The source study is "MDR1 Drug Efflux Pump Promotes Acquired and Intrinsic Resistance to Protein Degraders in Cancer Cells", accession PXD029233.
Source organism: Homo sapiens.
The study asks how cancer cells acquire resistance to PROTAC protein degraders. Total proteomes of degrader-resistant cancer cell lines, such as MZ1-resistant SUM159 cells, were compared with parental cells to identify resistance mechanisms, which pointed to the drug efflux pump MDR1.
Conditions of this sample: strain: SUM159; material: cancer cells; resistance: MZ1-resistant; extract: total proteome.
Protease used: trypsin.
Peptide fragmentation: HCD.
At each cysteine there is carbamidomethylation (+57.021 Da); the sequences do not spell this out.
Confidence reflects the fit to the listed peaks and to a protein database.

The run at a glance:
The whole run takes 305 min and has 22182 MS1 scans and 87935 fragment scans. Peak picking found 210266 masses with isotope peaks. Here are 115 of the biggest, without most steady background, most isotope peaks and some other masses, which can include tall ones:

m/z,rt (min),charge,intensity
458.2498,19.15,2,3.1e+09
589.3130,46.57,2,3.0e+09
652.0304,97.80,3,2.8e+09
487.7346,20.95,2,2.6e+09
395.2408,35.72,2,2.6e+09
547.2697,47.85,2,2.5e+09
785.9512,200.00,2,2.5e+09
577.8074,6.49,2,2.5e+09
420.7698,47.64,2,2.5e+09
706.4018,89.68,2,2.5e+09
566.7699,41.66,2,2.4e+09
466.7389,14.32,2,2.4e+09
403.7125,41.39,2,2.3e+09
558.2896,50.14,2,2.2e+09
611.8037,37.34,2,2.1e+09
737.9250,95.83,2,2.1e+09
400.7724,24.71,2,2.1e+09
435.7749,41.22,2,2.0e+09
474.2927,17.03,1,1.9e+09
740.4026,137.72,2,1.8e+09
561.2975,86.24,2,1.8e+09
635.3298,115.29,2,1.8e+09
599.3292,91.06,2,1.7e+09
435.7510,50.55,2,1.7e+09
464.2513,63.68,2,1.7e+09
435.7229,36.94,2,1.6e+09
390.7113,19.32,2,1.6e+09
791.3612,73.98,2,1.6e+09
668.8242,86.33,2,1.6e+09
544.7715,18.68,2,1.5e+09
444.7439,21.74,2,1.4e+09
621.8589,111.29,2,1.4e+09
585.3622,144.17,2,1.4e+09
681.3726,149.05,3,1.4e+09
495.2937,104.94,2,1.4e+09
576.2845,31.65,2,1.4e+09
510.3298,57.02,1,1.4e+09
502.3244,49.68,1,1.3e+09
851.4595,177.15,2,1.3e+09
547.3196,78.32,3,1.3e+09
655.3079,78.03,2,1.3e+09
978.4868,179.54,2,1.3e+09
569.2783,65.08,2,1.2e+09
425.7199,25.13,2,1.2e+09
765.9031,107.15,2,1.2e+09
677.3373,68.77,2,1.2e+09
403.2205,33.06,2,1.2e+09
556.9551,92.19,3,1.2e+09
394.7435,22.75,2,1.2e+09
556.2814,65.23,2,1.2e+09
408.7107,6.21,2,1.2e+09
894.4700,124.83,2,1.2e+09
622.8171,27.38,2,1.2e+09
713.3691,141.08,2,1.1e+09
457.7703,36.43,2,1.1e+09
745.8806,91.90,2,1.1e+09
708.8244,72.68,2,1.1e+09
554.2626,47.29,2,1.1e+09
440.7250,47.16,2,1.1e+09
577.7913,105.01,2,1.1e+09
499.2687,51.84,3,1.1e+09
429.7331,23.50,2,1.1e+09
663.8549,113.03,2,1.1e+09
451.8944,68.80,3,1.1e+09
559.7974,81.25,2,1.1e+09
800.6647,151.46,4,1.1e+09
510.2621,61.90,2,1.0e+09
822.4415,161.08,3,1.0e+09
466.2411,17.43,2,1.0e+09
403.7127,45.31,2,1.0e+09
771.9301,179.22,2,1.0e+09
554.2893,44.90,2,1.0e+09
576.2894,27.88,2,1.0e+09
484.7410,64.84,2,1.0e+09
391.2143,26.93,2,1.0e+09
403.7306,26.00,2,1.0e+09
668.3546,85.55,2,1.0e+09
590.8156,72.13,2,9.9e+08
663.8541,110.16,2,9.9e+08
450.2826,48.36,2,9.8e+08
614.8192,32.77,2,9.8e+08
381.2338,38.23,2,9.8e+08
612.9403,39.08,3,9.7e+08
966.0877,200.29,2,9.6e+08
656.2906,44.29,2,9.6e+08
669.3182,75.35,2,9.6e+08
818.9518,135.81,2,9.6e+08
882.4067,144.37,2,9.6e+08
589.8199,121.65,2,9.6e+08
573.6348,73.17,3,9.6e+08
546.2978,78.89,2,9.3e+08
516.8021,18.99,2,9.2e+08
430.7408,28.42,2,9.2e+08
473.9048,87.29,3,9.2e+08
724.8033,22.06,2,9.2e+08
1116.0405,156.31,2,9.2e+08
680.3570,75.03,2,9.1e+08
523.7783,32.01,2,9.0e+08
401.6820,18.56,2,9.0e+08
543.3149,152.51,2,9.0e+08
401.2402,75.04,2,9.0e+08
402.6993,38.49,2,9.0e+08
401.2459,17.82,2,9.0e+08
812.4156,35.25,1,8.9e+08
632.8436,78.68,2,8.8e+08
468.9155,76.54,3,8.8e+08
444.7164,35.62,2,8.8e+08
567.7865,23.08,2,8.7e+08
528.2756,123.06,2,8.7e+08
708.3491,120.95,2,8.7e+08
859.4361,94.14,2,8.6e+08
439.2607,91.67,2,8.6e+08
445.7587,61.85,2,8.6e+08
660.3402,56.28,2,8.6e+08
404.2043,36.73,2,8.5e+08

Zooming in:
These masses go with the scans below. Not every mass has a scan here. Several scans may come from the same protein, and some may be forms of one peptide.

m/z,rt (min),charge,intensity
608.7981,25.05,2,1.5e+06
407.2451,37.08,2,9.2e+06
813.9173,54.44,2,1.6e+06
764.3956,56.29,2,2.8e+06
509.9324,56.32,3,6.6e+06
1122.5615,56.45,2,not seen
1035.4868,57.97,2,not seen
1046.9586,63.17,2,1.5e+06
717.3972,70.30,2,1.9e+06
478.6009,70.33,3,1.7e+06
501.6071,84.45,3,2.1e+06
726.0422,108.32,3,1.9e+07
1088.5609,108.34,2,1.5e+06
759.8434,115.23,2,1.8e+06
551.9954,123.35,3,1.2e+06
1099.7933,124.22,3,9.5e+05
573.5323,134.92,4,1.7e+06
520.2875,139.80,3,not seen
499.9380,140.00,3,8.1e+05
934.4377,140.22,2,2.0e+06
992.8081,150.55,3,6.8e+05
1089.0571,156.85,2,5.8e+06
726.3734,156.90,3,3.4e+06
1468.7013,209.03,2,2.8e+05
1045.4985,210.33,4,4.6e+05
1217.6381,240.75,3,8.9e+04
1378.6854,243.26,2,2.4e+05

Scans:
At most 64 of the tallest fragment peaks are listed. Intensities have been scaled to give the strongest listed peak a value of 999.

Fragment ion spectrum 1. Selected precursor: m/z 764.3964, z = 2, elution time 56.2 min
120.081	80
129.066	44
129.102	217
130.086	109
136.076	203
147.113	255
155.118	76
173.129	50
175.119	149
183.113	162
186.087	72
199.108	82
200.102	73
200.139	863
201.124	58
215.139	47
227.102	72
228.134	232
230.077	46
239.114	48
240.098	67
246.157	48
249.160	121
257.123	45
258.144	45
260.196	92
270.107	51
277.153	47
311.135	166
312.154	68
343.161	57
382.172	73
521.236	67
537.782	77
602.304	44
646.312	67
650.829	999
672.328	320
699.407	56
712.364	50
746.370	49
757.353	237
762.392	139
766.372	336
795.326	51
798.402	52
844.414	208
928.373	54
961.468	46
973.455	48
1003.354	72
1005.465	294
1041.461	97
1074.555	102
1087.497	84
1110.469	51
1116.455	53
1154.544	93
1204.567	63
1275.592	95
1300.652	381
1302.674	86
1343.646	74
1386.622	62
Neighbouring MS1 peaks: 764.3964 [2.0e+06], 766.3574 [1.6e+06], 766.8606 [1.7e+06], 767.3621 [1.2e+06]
Assignments:
- y1-H2O+, 129.102
- y1-NH3+, 130.086
- immonium Y, 136.076
- y1+, 147.113
- internal-PE-CO, 199.108
- a2+, 200.139
- internal-PE, 227.102
- b2+, 228.134
- y2+, 260.196
- y9++, 537.782
- y10++, 602.304
- y11++, 650.829
- y9+, 1074.555
- y11+, 1300.652
Likeliest peptide: NIPEGSHQYELLK
Probability correct: 90%

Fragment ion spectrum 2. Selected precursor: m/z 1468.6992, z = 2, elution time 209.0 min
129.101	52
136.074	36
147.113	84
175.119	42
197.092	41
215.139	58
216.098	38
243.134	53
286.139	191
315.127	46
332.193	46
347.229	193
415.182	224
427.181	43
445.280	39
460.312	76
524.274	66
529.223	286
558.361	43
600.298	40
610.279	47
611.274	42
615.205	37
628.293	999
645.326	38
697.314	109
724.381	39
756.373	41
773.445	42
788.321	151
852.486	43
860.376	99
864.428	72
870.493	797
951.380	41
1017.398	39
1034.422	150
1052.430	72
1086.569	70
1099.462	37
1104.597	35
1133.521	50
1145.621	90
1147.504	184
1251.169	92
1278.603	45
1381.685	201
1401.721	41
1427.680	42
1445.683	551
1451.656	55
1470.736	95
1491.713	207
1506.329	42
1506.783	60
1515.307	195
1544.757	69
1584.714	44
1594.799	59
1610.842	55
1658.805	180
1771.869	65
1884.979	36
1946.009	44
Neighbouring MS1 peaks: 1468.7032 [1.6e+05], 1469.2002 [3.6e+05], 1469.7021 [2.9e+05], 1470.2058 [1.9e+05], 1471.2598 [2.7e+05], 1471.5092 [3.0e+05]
Assignments:
- y1-H2O+, 129.101
- immonium Y, 136.074
- y1+, 147.113
- b2-H2O+, 197.092
- internal-TL, 215.139
- internal-EI, 243.134
- b3+, 286.139
- internal-AEN, 315.127
- y3+, 347.229
- b4+, 415.182
- y4+, 460.312
- internal-PPSEI, 524.274
- b5+, 529.223
- a6+, 600.298
- b6-H2O+, 610.279
- b6-NH3+, 611.274
- b6+, 628.293
- y7+, 773.445
- b7+, 788.321
- y8-H2O+, 852.486
- y8+, 870.493
- b8+, 951.380
- b9-H2O+, 1034.422
- b9+, 1052.430
- y10+, 1086.569
- b10-H2O+, 1147.504
- b11+, 1278.603
- y13-CH4SO+, 1381.685
- y13-H2O+, 1427.680
- y13+, 1445.683
- b13+, 1491.713
- y14+, 1544.757
- y15-CH4SO+, 1594.799
- y15+, 1658.805
- y16+, 1771.869
- y17+, 1884.979
Likeliest peptide: [Acetyl]-TAAENVCYTLINVPM[Oxidation]DSEPPSEISLK
Probability correct: 99%

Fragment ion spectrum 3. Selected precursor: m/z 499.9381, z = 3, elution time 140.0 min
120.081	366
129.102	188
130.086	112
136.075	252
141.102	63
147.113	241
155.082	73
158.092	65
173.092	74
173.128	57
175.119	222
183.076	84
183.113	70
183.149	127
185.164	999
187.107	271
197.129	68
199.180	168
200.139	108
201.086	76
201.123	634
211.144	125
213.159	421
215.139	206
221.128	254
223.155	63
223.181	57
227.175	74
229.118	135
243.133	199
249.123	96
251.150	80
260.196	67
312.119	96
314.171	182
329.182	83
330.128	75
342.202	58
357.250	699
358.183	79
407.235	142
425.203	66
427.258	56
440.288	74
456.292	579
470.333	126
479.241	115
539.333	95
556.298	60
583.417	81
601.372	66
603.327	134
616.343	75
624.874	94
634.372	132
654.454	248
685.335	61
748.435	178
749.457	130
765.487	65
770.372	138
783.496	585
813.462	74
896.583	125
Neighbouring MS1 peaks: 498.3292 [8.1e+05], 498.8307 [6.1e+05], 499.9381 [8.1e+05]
Assignments:
- y1-NH3+, 158.092
- a2+, 173.092
- y1+, 175.119
- b2-H2O+, 183.076
- b2+, 201.086
- b3-H2O+, 312.119
- b3+, 330.128
- y7++, 407.235
- b4-H2O+, 425.203
- y4+, 456.292
- b5+, 556.298
- y5+, 603.327
- b6+, 685.335
- y7+, 813.462
Likeliest peptide: EAELLEPLM[Oxidation]PAIR
Probability correct: 99%

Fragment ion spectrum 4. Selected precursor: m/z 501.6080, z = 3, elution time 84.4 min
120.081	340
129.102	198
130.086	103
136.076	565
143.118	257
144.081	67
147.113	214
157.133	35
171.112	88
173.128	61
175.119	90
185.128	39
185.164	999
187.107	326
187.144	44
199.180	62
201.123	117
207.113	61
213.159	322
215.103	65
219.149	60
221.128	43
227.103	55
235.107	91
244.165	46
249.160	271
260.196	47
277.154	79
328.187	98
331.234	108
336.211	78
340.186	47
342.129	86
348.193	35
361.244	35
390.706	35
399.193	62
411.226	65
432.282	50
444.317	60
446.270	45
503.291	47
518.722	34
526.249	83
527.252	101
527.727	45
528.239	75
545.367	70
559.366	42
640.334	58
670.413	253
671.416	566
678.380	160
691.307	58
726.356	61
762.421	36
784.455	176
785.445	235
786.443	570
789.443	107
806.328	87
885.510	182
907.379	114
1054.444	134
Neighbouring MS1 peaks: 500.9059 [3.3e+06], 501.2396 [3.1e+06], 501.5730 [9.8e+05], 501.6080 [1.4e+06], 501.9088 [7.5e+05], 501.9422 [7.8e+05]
Assignments:
- immonium F, 120.081
- y1-H2O+, 129.102
- y1-NH3+, 130.086
- y1+, 147.113
- a2+, 199.180
- y6+, 678.380
- b6+, 726.356
Likeliest peptide: LLHTM[Oxidation]NVPSLFSK
Probability correct: 70%
Not ruled out: ESQRSGNVAELALK at M+1 10%
Another precursor seems to contribute: LYAVFTDYEHDK (3+), giving b2+ 277.154, b3+ 348.193, y4+ 528.239, y5+ 691.307, y6+ 806.328, y7+ 907.379, y8+ 1054.444

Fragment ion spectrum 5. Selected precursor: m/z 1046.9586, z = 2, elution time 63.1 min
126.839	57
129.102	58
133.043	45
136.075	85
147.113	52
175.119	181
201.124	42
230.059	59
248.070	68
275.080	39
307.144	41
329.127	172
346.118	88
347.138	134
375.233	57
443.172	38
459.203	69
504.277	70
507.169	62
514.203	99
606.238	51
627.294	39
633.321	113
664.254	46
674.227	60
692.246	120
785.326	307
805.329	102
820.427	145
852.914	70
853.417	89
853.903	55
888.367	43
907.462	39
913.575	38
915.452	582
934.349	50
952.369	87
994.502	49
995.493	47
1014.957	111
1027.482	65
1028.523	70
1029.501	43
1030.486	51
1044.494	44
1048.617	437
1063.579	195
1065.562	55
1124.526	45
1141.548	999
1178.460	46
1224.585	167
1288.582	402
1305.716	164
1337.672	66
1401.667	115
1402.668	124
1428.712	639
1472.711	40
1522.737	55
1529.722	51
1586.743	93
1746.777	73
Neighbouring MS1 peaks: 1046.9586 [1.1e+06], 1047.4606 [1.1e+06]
Assignments:
- a1+, 133.043
- y1+, 175.119
- internal-TV, 201.124
- b2-H2O+, 230.059
- b2+, 248.070
- internal-CGG, 275.080
- b3-H2O+, 329.127
- internal-CGGA, 346.118
- b3+, 347.138
- y3+, 375.233
- y4+, 504.277
- b4+, 507.169
- y5+, 633.321
- a7+, 664.254
- b7+, 692.246
- b8+, 805.329
- b9-CH4SO+, 888.367
- y8+, 915.452
- b9-H2O+, 934.349
- b9+, 952.369
- precursor-CH4SO++, 1014.957
- y9+, 1044.494
- y10-NH3+, 1124.526
- y10+, 1141.548
- b11+, 1178.460
- y11-CH4SO+, 1224.585
- y11+, 1288.582
- y12-CH4SO+, 1337.672
- y12+, 1401.667
- y12+ M+1, 1402.668
- y13+, 1472.711
- y14+, 1529.722
- y15+, 1586.743
- y16+, 1746.777
Likeliest peptide: CSVCGGAIM[Oxidation]PEPGQEETVR
Probability correct: 99%

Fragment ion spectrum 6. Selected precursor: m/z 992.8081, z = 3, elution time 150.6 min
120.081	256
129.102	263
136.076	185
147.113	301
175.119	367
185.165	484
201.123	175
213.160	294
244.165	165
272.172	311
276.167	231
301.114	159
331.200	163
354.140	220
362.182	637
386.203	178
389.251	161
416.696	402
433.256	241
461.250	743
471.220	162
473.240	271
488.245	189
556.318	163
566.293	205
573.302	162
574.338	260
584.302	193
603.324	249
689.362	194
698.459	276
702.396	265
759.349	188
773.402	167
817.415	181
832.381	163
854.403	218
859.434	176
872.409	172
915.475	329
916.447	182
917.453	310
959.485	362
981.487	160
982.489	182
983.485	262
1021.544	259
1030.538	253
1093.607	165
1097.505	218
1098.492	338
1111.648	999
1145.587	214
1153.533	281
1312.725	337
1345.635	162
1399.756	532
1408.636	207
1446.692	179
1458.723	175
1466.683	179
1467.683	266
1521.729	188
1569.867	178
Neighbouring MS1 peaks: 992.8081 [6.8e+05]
Assignments:
- immonium F, 120.081
- y1-H2O+, 129.102
- immonium Y, 136.076
- y1+, 147.113
- b6++, 416.696
- b7++, 473.240
- b9++, 573.302
- b12++, 759.349
- b6+, 832.381
- b15++, 916.447
- y9+, 981.487
- y9+ M+1, 982.489
- b18-NH3++, 1097.505
- b9+, 1145.587
- b19-H2O++, 1153.533
- y12+, 1345.635
- y13+, 1458.723
Likeliest peptide: RNFNYHILSPCDLSNYTDLAM[Oxidation]STVK at M+1
Probability correct: 90%

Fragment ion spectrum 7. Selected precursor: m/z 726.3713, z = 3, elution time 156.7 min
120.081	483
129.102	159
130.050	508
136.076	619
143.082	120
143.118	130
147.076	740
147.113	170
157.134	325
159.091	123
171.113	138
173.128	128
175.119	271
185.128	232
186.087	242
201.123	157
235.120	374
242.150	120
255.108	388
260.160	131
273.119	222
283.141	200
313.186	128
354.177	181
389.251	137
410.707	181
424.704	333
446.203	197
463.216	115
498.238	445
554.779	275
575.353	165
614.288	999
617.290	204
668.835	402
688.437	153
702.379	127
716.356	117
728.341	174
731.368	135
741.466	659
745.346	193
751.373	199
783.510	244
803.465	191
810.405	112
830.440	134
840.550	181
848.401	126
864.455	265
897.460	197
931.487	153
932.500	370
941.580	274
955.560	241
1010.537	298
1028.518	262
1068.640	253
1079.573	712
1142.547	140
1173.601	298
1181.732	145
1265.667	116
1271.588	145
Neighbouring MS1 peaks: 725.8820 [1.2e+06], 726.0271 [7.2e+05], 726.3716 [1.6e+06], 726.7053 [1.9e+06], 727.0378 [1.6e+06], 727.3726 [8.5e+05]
Assignments:
- y1-NH3+, 130.050
- immonium Y, 136.076
- y1+, 147.076
- y2-H2O+, 242.150
- y2+, 260.160
- y3-H2O+, 313.186
- b9+, 897.460
- b10+, 1010.537
- b11+, 1173.601
Likeliest peptide: GRLDNGQVGLYPANYVEAIQ
Probability correct: 90%

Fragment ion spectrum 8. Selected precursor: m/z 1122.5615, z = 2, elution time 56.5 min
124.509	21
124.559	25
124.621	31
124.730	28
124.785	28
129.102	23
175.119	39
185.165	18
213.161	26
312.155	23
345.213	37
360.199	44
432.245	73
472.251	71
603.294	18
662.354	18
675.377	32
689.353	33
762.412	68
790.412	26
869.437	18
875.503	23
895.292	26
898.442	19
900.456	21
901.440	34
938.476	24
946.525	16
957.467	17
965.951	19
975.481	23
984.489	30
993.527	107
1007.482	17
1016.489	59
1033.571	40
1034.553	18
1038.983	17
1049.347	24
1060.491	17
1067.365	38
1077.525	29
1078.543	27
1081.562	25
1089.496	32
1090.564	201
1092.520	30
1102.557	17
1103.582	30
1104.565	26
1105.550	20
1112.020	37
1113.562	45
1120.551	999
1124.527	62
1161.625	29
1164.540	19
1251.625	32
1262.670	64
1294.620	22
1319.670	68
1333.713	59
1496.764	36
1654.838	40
Assignments:
- y1-H2O+, 129.102
- a2+, 185.165
- b2+, 213.161
- y3+, 345.213
- y6+, 675.377
- y7+, 762.412
- y15-H2O++, 790.412
- y17-CH4SO++, 869.437
- y8+, 875.503
- y17++, 901.440
- y9+, 946.525
- y18++, 965.951
- y19-CH4SO++, 984.489
- y19-H2O++, 1007.482
- y19++, 1016.489
- y10+, 1033.571
- precursor-CH4SO++, 1090.564
- precursor-H2O++, 1113.562
- y11+, 1161.625
- y12+, 1262.670
- y13+, 1333.713
- y14+, 1496.764
- y16+, 1654.838
Likeliest peptide: LVTEM[Oxidation]GTYATQSALSSSRPTK
Probability correct: 99%

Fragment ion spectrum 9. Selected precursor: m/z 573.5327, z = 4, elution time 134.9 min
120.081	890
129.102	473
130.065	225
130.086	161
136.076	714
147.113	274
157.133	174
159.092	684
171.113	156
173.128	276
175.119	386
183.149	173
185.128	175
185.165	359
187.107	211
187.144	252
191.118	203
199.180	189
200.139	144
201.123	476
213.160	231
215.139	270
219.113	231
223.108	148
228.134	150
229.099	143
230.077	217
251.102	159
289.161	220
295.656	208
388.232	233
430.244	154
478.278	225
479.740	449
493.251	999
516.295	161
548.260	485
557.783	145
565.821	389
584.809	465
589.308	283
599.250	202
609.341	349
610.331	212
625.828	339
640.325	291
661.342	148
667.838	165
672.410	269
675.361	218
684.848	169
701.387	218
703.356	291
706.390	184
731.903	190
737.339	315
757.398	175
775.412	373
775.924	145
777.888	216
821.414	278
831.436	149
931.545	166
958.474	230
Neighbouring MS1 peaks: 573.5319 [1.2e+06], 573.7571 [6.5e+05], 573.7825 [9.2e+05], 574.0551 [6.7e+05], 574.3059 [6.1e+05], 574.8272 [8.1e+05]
Assignments:
- immonium F, 120.081
- immonium W, 159.092
- y1+, 175.119
- internal-LGG, 228.134
- b6++, 295.656
- y4+, 478.278
- y8++, 479.740
- b5+, 493.251
- y10++, 584.809
- y11-H2O++, 640.325
- y12++, 684.848
- y6+, 706.390
- b7+, 737.339
- y13++, 777.888
- y7+, 821.414
- y8+, 958.474
Likeliest peptide: HQLGGPM[Oxidation]WAEPIHDLDFVGR
Probability correct: 99%

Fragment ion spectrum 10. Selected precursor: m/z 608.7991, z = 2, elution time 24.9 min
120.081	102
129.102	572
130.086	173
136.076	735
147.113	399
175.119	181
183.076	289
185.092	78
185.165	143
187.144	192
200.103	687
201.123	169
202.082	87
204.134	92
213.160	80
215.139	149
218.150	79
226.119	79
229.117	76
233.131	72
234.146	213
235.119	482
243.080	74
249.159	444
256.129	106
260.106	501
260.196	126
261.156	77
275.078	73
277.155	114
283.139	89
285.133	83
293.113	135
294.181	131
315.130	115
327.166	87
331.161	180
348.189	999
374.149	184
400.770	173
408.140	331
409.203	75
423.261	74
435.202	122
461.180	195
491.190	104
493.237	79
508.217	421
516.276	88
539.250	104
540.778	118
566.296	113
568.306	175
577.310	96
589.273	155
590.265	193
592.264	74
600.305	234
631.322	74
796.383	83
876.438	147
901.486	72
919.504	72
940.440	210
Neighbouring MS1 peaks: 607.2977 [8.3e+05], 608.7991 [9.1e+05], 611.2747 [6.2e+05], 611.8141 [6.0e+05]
Assignments:
- y1-H2O+, 129.102
- y1-NH3+, 130.086
- immonium Y, 136.076
- y1+, 147.113
- y2-NH3+, 201.123
- y2+, 218.150
- a2+, 249.159
- b2+, 277.155
- y5+, 539.250
- y8+, 796.383
- y10-CH4SO+, 876.438
- y10+, 940.440
Likeliest peptide: LYGSSGISSM[Oxidation]AK
Probability correct: 90%

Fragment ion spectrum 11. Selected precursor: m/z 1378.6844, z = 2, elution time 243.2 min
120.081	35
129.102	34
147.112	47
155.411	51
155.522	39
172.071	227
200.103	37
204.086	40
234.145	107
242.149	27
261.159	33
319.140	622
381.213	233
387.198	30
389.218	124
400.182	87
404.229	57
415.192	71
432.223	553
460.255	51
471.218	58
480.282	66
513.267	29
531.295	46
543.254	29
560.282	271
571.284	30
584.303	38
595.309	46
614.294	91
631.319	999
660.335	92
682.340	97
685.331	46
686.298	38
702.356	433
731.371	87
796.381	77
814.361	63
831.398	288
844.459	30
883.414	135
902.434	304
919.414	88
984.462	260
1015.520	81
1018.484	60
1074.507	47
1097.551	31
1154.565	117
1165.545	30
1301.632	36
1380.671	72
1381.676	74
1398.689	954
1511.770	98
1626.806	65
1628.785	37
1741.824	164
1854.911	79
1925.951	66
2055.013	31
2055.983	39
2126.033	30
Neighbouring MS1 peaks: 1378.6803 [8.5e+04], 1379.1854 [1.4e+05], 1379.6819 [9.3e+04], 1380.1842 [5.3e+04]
Assignments:
- immonium F, 120.081
- y1-H2O+, 129.102
- y1+, 147.112
- y5-NH3+, 685.331
- y5+, 702.356
- y6+, 831.398
- b10+, 1015.520
- y14+, 1741.824
- b18+, 1925.951
- b19+, 2055.013
Likeliest peptide: GLDGIPFTVDATSQIHCIEDFHRK
Probability correct: 60%

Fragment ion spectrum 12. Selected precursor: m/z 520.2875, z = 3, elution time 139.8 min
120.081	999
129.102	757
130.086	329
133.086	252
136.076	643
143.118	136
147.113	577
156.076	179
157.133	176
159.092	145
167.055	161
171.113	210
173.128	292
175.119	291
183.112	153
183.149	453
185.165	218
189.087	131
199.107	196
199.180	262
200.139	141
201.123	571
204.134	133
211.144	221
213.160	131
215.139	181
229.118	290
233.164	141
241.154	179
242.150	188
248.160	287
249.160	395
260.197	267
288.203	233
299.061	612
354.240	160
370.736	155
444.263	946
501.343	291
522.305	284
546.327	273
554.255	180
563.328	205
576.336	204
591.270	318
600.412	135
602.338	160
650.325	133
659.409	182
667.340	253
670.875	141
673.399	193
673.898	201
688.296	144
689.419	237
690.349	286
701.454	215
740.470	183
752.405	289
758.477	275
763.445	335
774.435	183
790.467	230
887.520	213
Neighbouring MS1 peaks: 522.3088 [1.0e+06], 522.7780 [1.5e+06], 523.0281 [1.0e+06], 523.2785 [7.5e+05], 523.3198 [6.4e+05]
Assignments:
- y1-H2O+, 129.102
- y1-NH3+, 130.086
- y1+, 147.113
- y2+, 260.197
- y7-H2O++, 370.736
- y4+, 501.343
- y5+, 600.412
- b6+, 688.296
- y6+, 701.454
- y7-H2O+, 740.470
- y7+, 758.477
Likeliest peptide: NPM[Oxidation]VETLGTVLQLK
Probability correct: 90%

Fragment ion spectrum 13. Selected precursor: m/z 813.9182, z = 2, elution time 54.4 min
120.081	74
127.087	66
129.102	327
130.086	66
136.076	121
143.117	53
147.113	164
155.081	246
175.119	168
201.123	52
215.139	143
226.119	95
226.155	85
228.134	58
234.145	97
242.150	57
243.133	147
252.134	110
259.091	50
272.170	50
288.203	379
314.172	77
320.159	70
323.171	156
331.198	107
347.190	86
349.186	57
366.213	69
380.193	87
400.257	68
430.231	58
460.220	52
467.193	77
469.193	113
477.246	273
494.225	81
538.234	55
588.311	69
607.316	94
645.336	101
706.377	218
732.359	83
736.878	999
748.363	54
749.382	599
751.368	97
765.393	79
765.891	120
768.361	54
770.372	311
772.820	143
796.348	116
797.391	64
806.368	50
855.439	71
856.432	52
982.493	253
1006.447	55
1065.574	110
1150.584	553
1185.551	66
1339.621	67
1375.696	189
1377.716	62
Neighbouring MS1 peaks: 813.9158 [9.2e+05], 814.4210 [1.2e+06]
Assignments:
- a2+, 127.087
- b2+, 155.081
- y1+, 175.119
- internal-PQ, 226.119
- b3+, 252.134
- y2+, 288.203
- internal-PPQ, 323.171
- b4+, 349.186
- internal-GPPQ, 380.193
- b5-NH3+, 460.220
- b5+, 477.246
- y5+, 588.311
- b7+, 645.336
- y14++, 736.878
- y15++, 765.393
- y15++ M+1, 765.891
- y9+, 982.493
- y11+, 1150.584
- b14+, 1339.621
- y13+, 1375.696
Likeliest peptide: PGPPQPAPAPEGQDLR
Probability correct: 90%

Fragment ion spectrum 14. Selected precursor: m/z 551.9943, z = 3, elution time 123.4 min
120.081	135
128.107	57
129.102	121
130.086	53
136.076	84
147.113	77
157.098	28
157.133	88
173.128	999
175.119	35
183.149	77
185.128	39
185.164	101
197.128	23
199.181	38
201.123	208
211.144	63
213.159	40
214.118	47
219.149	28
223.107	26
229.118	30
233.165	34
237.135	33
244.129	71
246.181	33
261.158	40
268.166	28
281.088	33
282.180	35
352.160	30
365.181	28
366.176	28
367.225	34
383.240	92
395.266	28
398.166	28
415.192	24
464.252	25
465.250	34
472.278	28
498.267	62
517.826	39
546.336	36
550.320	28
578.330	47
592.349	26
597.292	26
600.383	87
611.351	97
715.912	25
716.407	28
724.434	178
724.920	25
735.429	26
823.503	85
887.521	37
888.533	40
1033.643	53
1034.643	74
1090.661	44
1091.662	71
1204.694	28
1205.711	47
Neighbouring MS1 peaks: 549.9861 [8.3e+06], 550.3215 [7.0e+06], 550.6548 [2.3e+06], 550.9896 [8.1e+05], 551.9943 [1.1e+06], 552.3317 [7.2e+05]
Assignments:
- immonium F, 120.081
- y1-H2O+, 129.102
- y1-NH3+, 130.086
- y1+, 147.113
- a2+, 157.133
- b2+, 185.128
- b3+, 282.180
- b4+, 395.266
- y5+, 600.383
- y13++, 735.429
Likeliest peptide: AIPLAIFQAEPTVRK
Probability correct: 90%

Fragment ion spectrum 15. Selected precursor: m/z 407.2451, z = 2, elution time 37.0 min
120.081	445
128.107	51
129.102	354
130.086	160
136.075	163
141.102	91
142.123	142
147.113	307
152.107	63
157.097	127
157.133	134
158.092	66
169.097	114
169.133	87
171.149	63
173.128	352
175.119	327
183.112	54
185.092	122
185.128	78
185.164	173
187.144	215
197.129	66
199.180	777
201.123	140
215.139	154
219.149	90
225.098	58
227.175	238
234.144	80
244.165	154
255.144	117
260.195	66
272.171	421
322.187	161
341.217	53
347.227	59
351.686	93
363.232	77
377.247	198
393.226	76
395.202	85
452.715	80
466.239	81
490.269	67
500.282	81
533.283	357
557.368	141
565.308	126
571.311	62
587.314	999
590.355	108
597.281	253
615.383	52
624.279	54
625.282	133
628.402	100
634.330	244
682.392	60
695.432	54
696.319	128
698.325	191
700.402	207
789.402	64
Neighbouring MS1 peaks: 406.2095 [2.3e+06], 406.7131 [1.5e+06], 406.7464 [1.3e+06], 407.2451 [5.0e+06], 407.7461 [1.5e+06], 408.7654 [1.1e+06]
Assignments:
- y1-NH3+, 158.092
- y1+, 175.119
- a2+, 199.180
- b2+, 227.175
- y2-NH3+, 255.144
- y2+, 272.171
- y4+, 500.282
- y5+, 587.314
- y6-H2O+, 682.392
- y6+, 700.402
Likeliest peptide: ILSVEPR
Probability correct: 95%

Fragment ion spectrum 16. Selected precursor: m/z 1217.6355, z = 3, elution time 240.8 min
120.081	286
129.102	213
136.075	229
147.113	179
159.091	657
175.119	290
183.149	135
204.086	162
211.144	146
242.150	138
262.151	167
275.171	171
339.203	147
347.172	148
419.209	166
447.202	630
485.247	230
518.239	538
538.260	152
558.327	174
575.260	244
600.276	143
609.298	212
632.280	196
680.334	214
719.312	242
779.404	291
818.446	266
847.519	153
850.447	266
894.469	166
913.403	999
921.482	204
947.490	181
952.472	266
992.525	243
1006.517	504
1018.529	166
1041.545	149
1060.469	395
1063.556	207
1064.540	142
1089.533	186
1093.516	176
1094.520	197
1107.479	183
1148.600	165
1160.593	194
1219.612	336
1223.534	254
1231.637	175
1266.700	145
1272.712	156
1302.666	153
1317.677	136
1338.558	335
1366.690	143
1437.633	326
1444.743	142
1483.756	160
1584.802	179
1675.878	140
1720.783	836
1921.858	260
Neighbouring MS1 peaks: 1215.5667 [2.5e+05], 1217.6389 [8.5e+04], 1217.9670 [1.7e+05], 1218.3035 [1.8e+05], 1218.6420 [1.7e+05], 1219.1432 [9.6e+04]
Assignments:
- immonium F, 120.081
- y1-H2O+, 129.102
- immonium Y, 136.075
- y1+, 147.113
- y2+, 275.171
- y7+, 894.469
- y18-NH3++, 1018.529
- y8+, 1041.545
- b10+, 1107.479
- y13+, 1483.756
- y14+, 1584.802
Likeliest peptide: ASYDDIDDLVIPAPIQQLVTGQSGLFTQYNIQK
Probability correct: 60%

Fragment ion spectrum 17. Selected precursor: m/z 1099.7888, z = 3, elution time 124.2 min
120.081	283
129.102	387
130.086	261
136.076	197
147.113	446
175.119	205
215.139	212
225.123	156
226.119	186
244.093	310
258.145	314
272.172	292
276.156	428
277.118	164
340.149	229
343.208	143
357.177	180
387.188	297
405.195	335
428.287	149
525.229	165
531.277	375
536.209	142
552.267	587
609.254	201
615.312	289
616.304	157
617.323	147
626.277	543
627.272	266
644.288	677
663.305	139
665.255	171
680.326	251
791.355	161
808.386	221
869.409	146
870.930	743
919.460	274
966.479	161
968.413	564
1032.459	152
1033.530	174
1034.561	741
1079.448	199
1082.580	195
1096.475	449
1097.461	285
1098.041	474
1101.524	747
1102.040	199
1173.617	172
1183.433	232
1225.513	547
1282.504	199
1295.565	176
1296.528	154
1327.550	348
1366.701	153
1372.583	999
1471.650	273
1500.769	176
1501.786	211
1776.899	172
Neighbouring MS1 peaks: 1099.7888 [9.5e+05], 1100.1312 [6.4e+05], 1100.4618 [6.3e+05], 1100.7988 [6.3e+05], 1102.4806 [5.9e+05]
Assignments:
- immonium F, 120.081
- y1-H2O+, 129.102
- y1-NH3+, 130.086
- immonium Y, 136.076
- y1+, 147.113
- a2+, 215.139
- b2-H2O+, 225.123
- internal-PQ, 226.119
- internal-DQ, 244.093
- y2-H2O+, 258.145
- y2+, 276.156
- internal-FE, 277.118
- b3-H2O+, 340.149
- internal-LDQ, 357.177
- y3-H2O+, 387.188
- y3+, 405.195
- b5-H2O+, 525.229
- y4+, 552.267
- b6-H2O+, 626.277
- b6+, 644.288
- y5-NH3+, 663.305
- internal-PQYM[Oxidation]E, 665.255
- y5+, 680.326
- y6-NH3+, 791.355
- y6+, 808.386
- b8+, 869.409
- y7+, 968.413
- b9+, 1032.459
- y8-NH3+, 1079.448
- y8+, 1096.475
- y9+, 1225.513
- y20++, 1327.550
- y10+, 1372.583
- y11+, 1471.650
Likeliest peptide: ELDQGTPQYM[Oxidation]ENM[Oxidation]EQVFEQCQQFEEK
Probability correct: 90%

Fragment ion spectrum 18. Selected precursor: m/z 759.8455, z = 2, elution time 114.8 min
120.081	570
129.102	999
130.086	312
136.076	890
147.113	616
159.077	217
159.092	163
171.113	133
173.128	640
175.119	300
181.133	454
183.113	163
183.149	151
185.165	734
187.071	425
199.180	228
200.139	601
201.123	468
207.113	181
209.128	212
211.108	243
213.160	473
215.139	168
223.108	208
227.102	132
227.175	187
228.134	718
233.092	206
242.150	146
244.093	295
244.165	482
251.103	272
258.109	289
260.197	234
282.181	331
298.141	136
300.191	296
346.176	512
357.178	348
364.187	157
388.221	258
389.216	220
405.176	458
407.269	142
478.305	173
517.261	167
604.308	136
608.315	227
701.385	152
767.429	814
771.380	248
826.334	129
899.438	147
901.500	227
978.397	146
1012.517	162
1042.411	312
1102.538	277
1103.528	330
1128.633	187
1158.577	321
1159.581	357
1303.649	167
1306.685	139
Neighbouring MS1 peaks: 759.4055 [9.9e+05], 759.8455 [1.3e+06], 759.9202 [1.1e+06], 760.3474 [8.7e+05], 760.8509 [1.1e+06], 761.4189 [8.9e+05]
Assignments:
- y1-H2O+, 129.102
- y1-NH3+, 130.086
- immonium Y, 136.076
- y1+, 147.113
- immonium W, 159.092
- a2+, 223.108
- b2-H2O+, 233.092
- b2+, 251.103
- b3-H2O+, 346.176
- b3+, 364.187
- y7+, 826.334
- y9+, 1042.411
Likeliest peptide: YSLLTDGSWDM[Oxidation]SK
Probability correct: 90%

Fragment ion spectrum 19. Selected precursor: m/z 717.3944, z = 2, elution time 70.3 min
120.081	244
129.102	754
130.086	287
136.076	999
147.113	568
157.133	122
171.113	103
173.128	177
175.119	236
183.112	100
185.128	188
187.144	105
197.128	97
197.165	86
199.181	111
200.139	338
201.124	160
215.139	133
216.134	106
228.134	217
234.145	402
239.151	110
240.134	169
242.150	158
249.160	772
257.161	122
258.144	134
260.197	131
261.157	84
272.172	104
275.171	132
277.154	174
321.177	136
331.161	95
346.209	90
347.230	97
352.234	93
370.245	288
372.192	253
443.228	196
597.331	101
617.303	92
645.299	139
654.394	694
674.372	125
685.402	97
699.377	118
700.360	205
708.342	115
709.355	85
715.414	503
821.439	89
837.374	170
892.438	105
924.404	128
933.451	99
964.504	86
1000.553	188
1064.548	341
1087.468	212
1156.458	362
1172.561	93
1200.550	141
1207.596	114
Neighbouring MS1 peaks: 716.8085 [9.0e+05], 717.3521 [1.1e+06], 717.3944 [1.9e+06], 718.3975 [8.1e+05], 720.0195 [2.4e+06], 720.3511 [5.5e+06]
Assignments:
- y1-H2O+, 129.102
- y1-NH3+, 130.086
- y1+, 147.113
- b2-H2O+, 239.151
- b2-NH3+, 240.134
- b2+, 257.161
- b3-H2O+, 352.234
- b3+, 370.245
- precursor-CH4SO++, 685.402
- y9-CH4SO+, 1000.553
- y9+, 1064.548
Likeliest peptide: KQIPCIVSM[Oxidation]LTK
Probability correct: 90%

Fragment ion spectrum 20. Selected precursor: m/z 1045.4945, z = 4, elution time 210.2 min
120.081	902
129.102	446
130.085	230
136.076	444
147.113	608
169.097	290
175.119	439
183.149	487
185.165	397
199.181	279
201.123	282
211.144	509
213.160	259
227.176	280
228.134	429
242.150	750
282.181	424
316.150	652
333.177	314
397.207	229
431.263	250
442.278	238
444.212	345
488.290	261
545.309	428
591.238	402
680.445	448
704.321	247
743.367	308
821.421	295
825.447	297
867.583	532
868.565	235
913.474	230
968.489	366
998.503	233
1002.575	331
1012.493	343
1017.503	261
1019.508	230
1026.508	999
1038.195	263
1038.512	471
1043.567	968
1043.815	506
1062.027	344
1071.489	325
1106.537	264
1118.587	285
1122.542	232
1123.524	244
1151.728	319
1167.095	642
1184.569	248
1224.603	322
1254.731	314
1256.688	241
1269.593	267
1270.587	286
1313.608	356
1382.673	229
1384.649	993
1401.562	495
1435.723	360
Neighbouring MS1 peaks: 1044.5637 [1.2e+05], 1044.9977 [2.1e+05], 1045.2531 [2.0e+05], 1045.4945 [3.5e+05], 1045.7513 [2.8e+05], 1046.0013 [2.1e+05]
Assignments:
- immonium F, 120.081
- y1-H2O+, 129.102
- y1-NH3+, 130.085
- immonium Y, 136.076
- y1+, 147.113
- internal-PLA, 282.181
- b3+, 316.150
- internal-DPLA, 397.207
- b4+, 444.212
- y18-H2O++, 1017.503
- y18++, 1026.508
- y19++, 1062.027
- y9+, 1106.537
- y20++, 1118.587
- y21++, 1167.095
- y22++, 1224.603
- y10+, 1269.593
- y10+ M+1, 1270.587
- y11+, 1382.673
- y12-H2O+, 1435.723
Likeliest peptide: SDLQPPNYYEVM[Oxidation]EFDPLAPAVTTEAIYEEIDAHQHK at M+2
Probability correct: 75%
Not ruled out: SDLQPPN[Deamidated]YYEVM[Oxidation]EFDPLAPAVTTEAIYEEIDAHQHK at M+1 10%

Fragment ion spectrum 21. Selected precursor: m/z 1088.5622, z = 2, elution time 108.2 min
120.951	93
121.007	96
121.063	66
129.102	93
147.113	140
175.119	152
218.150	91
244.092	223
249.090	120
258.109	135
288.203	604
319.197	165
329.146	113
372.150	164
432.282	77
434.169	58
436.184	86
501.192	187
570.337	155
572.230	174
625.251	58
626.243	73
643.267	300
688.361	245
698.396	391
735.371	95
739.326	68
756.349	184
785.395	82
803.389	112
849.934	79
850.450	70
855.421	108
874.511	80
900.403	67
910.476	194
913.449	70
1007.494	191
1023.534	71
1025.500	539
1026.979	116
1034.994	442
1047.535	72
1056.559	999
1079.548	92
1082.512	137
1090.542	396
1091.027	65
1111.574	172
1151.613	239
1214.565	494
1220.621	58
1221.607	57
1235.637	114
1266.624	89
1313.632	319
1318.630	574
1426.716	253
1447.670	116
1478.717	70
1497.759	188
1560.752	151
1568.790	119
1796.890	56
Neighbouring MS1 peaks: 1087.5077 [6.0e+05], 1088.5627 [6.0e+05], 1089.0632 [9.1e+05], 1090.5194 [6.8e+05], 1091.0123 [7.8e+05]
Assignments:
- y1-H2O+, 129.102
- y1+, 147.113
- y2+, 218.150
- y3+, 319.197
- y4+, 432.282
- b5+, 570.337
- b6+, 698.396
- b13++, 735.371
- b8+, 910.476
- b9-H2O+, 1007.494
- b9+, 1025.500
- precursor-CH4SO++, 1056.559
- precursor-H2O++, 1079.548
- y10+, 1151.613
- b11+, 1235.637
- y13+, 1478.717
Likeliest peptide: RNVTVQPDDPISFM[Oxidation]QLTAK
Probability correct: 99%

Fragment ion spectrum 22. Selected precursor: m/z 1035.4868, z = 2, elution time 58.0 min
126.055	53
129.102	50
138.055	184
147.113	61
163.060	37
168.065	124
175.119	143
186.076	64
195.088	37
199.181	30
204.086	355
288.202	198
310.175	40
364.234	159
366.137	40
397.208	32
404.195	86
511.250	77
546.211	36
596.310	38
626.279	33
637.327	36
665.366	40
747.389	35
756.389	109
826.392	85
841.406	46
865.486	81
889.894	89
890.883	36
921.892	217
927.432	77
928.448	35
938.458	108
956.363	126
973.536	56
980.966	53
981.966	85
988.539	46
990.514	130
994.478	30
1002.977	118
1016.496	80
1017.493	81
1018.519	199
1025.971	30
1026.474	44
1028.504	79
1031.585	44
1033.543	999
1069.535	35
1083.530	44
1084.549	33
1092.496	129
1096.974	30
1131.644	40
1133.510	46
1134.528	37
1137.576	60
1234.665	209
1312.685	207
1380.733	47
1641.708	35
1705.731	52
Assignments:
- y1-H2O+, 129.102
- y1+, 147.113
- a2+, 199.181
- y2+, 310.175
- b3+, 364.234
- y3+, 397.208
- y4+, 511.250
- y5+, 626.279
- b6+, 637.327
- y7+, 826.392
- y17-CH4SO++, 889.894
- y17++, 921.892
- precursor-CH4SO++, 1002.977
- precursor-H2O++, 1025.971
- precursor-H2O++ M+1, 1026.474
- y10+, 1083.530
- y16+, 1705.731
Likeliest peptide: IIHGSESM[Oxidation]DSGISLDNSYK at M+1
Probability correct: 99%

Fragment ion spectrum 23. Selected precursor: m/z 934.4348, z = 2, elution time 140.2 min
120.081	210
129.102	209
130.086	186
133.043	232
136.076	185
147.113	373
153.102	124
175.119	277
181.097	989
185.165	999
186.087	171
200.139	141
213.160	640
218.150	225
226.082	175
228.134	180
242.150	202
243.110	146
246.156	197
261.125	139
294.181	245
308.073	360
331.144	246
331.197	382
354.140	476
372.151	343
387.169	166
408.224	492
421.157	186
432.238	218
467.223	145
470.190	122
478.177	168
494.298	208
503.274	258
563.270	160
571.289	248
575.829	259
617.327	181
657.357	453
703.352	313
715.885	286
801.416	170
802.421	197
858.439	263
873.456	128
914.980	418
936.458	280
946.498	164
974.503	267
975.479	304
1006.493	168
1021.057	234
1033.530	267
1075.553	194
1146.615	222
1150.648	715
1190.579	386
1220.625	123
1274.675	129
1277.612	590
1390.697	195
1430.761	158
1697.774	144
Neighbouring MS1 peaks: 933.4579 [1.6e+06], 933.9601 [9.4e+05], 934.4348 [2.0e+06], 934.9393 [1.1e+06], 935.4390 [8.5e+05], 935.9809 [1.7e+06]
Assignments:
- immonium C(cam), 133.043
- b2-H2O+, 153.102
- y1+, 175.119
- internal-AVA, 242.150
- y2+, 246.156
- b3+, 331.144
- internal-EAW, 387.169
- internal-CM[Oxidation]L, 421.157
- y3+, 432.238
- b4+, 478.177
- y4+, 503.274
- y6+, 703.352
- y7+, 802.421
- y8+, 873.456
- y9+, 974.503
- y10+, 1075.553
- y11+, 1190.579
- y12+, 1277.612
- y13+, 1390.697
- y15+, 1697.774
Likeliest peptide: AVCM[Oxidation]LSN[Deamidated]TTAVAEAWAR
Probability correct: 99%

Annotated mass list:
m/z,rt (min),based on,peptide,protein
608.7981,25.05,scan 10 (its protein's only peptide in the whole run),LYGSSGISSM[Oxidation]AK,FAT1 (rests on one peptide)
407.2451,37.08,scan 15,ILSVEPR,TRMT1 (or a close relative)
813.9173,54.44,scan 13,PGPPQPAPAPEGQDLR,-
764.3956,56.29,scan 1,NIPEGSHQYELLK,MOB1A (or a close relative)
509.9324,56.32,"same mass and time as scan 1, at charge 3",NIPEGSHQYELLK,MOB1A (or a close relative)
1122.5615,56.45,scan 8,LVTEM[Oxidation]GTYATQSALSSSRPTK,COPB1
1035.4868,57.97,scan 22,IIHGSESM[Oxidation]DSGISLDNSYK at M+1,CASP3
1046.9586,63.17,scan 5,CSVCGGAIM[Oxidation]PEPGQEETVR,TRIP6
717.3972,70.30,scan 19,KQIPCIVSM[Oxidation]LTK,CASP3
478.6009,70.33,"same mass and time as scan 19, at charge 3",KQIPCIVSM[Oxidation]LTK,CASP3
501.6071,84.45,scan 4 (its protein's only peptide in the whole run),LLHTM[Oxidation]NVPSLFSK (uncertain),"BLOC1S4, if the peptide is right (rests on one peptide)"
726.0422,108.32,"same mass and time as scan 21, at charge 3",RNVTVQPDDPISFM[Oxidation]QLTAK,COPB1
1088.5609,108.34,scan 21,RNVTVQPDDPISFM[Oxidation]QLTAK,COPB1
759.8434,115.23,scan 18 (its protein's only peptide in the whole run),YSLLTDGSWDM[Oxidation]SK,ERI1 (rests on one peptide)
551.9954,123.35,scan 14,AIPLAIFQAEPTVRK,POLE
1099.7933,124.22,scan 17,ELDQGTPQYM[Oxidation]ENM[Oxidation]EQVFEQCQQFEEK,PACSIN2
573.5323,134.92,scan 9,HQLGGPM[Oxidation]WAEPIHDLDFVGR,TRMT1
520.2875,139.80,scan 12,NPM[Oxidation]VETLGTVLQLK,PTPN11
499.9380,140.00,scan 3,EAELLEPLM[Oxidation]PAIR,COPB1
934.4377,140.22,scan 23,AVCM[Oxidation]LSN[Deamidated]TTAVAEAWAR,TUBA1C
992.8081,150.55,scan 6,RNFNYHILSPCDLSNYTDLAM[Oxidation]STVK at M+1,CPSF3
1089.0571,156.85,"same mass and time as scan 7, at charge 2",GRLDNGQVGLYPANYVEAIQ,PACSIN2
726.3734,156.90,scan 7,GRLDNGQVGLYPANYVEAIQ,PACSIN2
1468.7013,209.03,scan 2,[Acetyl]-TAAENVCYTLINVPM[Oxidation]DSEPPSEISLK,COPB1
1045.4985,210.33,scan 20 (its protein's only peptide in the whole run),SDLQPPNYYEVM[Oxidation]EFDPLAPAVTTEAIYEEIDAHQHK at M+2 (uncertain),TOM1L1 (rests on one peptide)
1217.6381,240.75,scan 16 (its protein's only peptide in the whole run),ASYDDIDDLVIPAPIQQLVTGQSGLFTQYNIQK (uncertain),"KDM4A, if the peptide is right (rests on one peptide)"
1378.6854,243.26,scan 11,GLDGIPFTVDATSQIHCIEDFHRK (uncertain),"TRIP6, if the peptide is right"

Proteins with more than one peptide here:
- Scans 2, 3, 8 and 21: 4 peptides of Coatomer subunit beta (COPB1, P53618). These scans cover residues 2-27, 129-141, 514-534 and 661-679 of its 953 residues.
- Scans 7 and 17: 2 peptides of Protein kinase C and casein kinase substrate in neurons protein 2 (PACSIN2, Q9UNF0). These scans cover residues 214-239 and 467-486 of its 486 residues.
- Scans 9 and 15: 2 peptides of tRNA (guanine(26)-N(2))-dimethyltransferase (TRMT1, Q9NXH9). These scans cover residues 391-410 and 522-528 of its 659 residues. 1 of the peptides could also come from a close relative.
- Scans 19 and 22: 2 peptides of Caspase-3 (CASP3, P42574). These scans cover residues 20-38 and 260-271 of its 277 residues.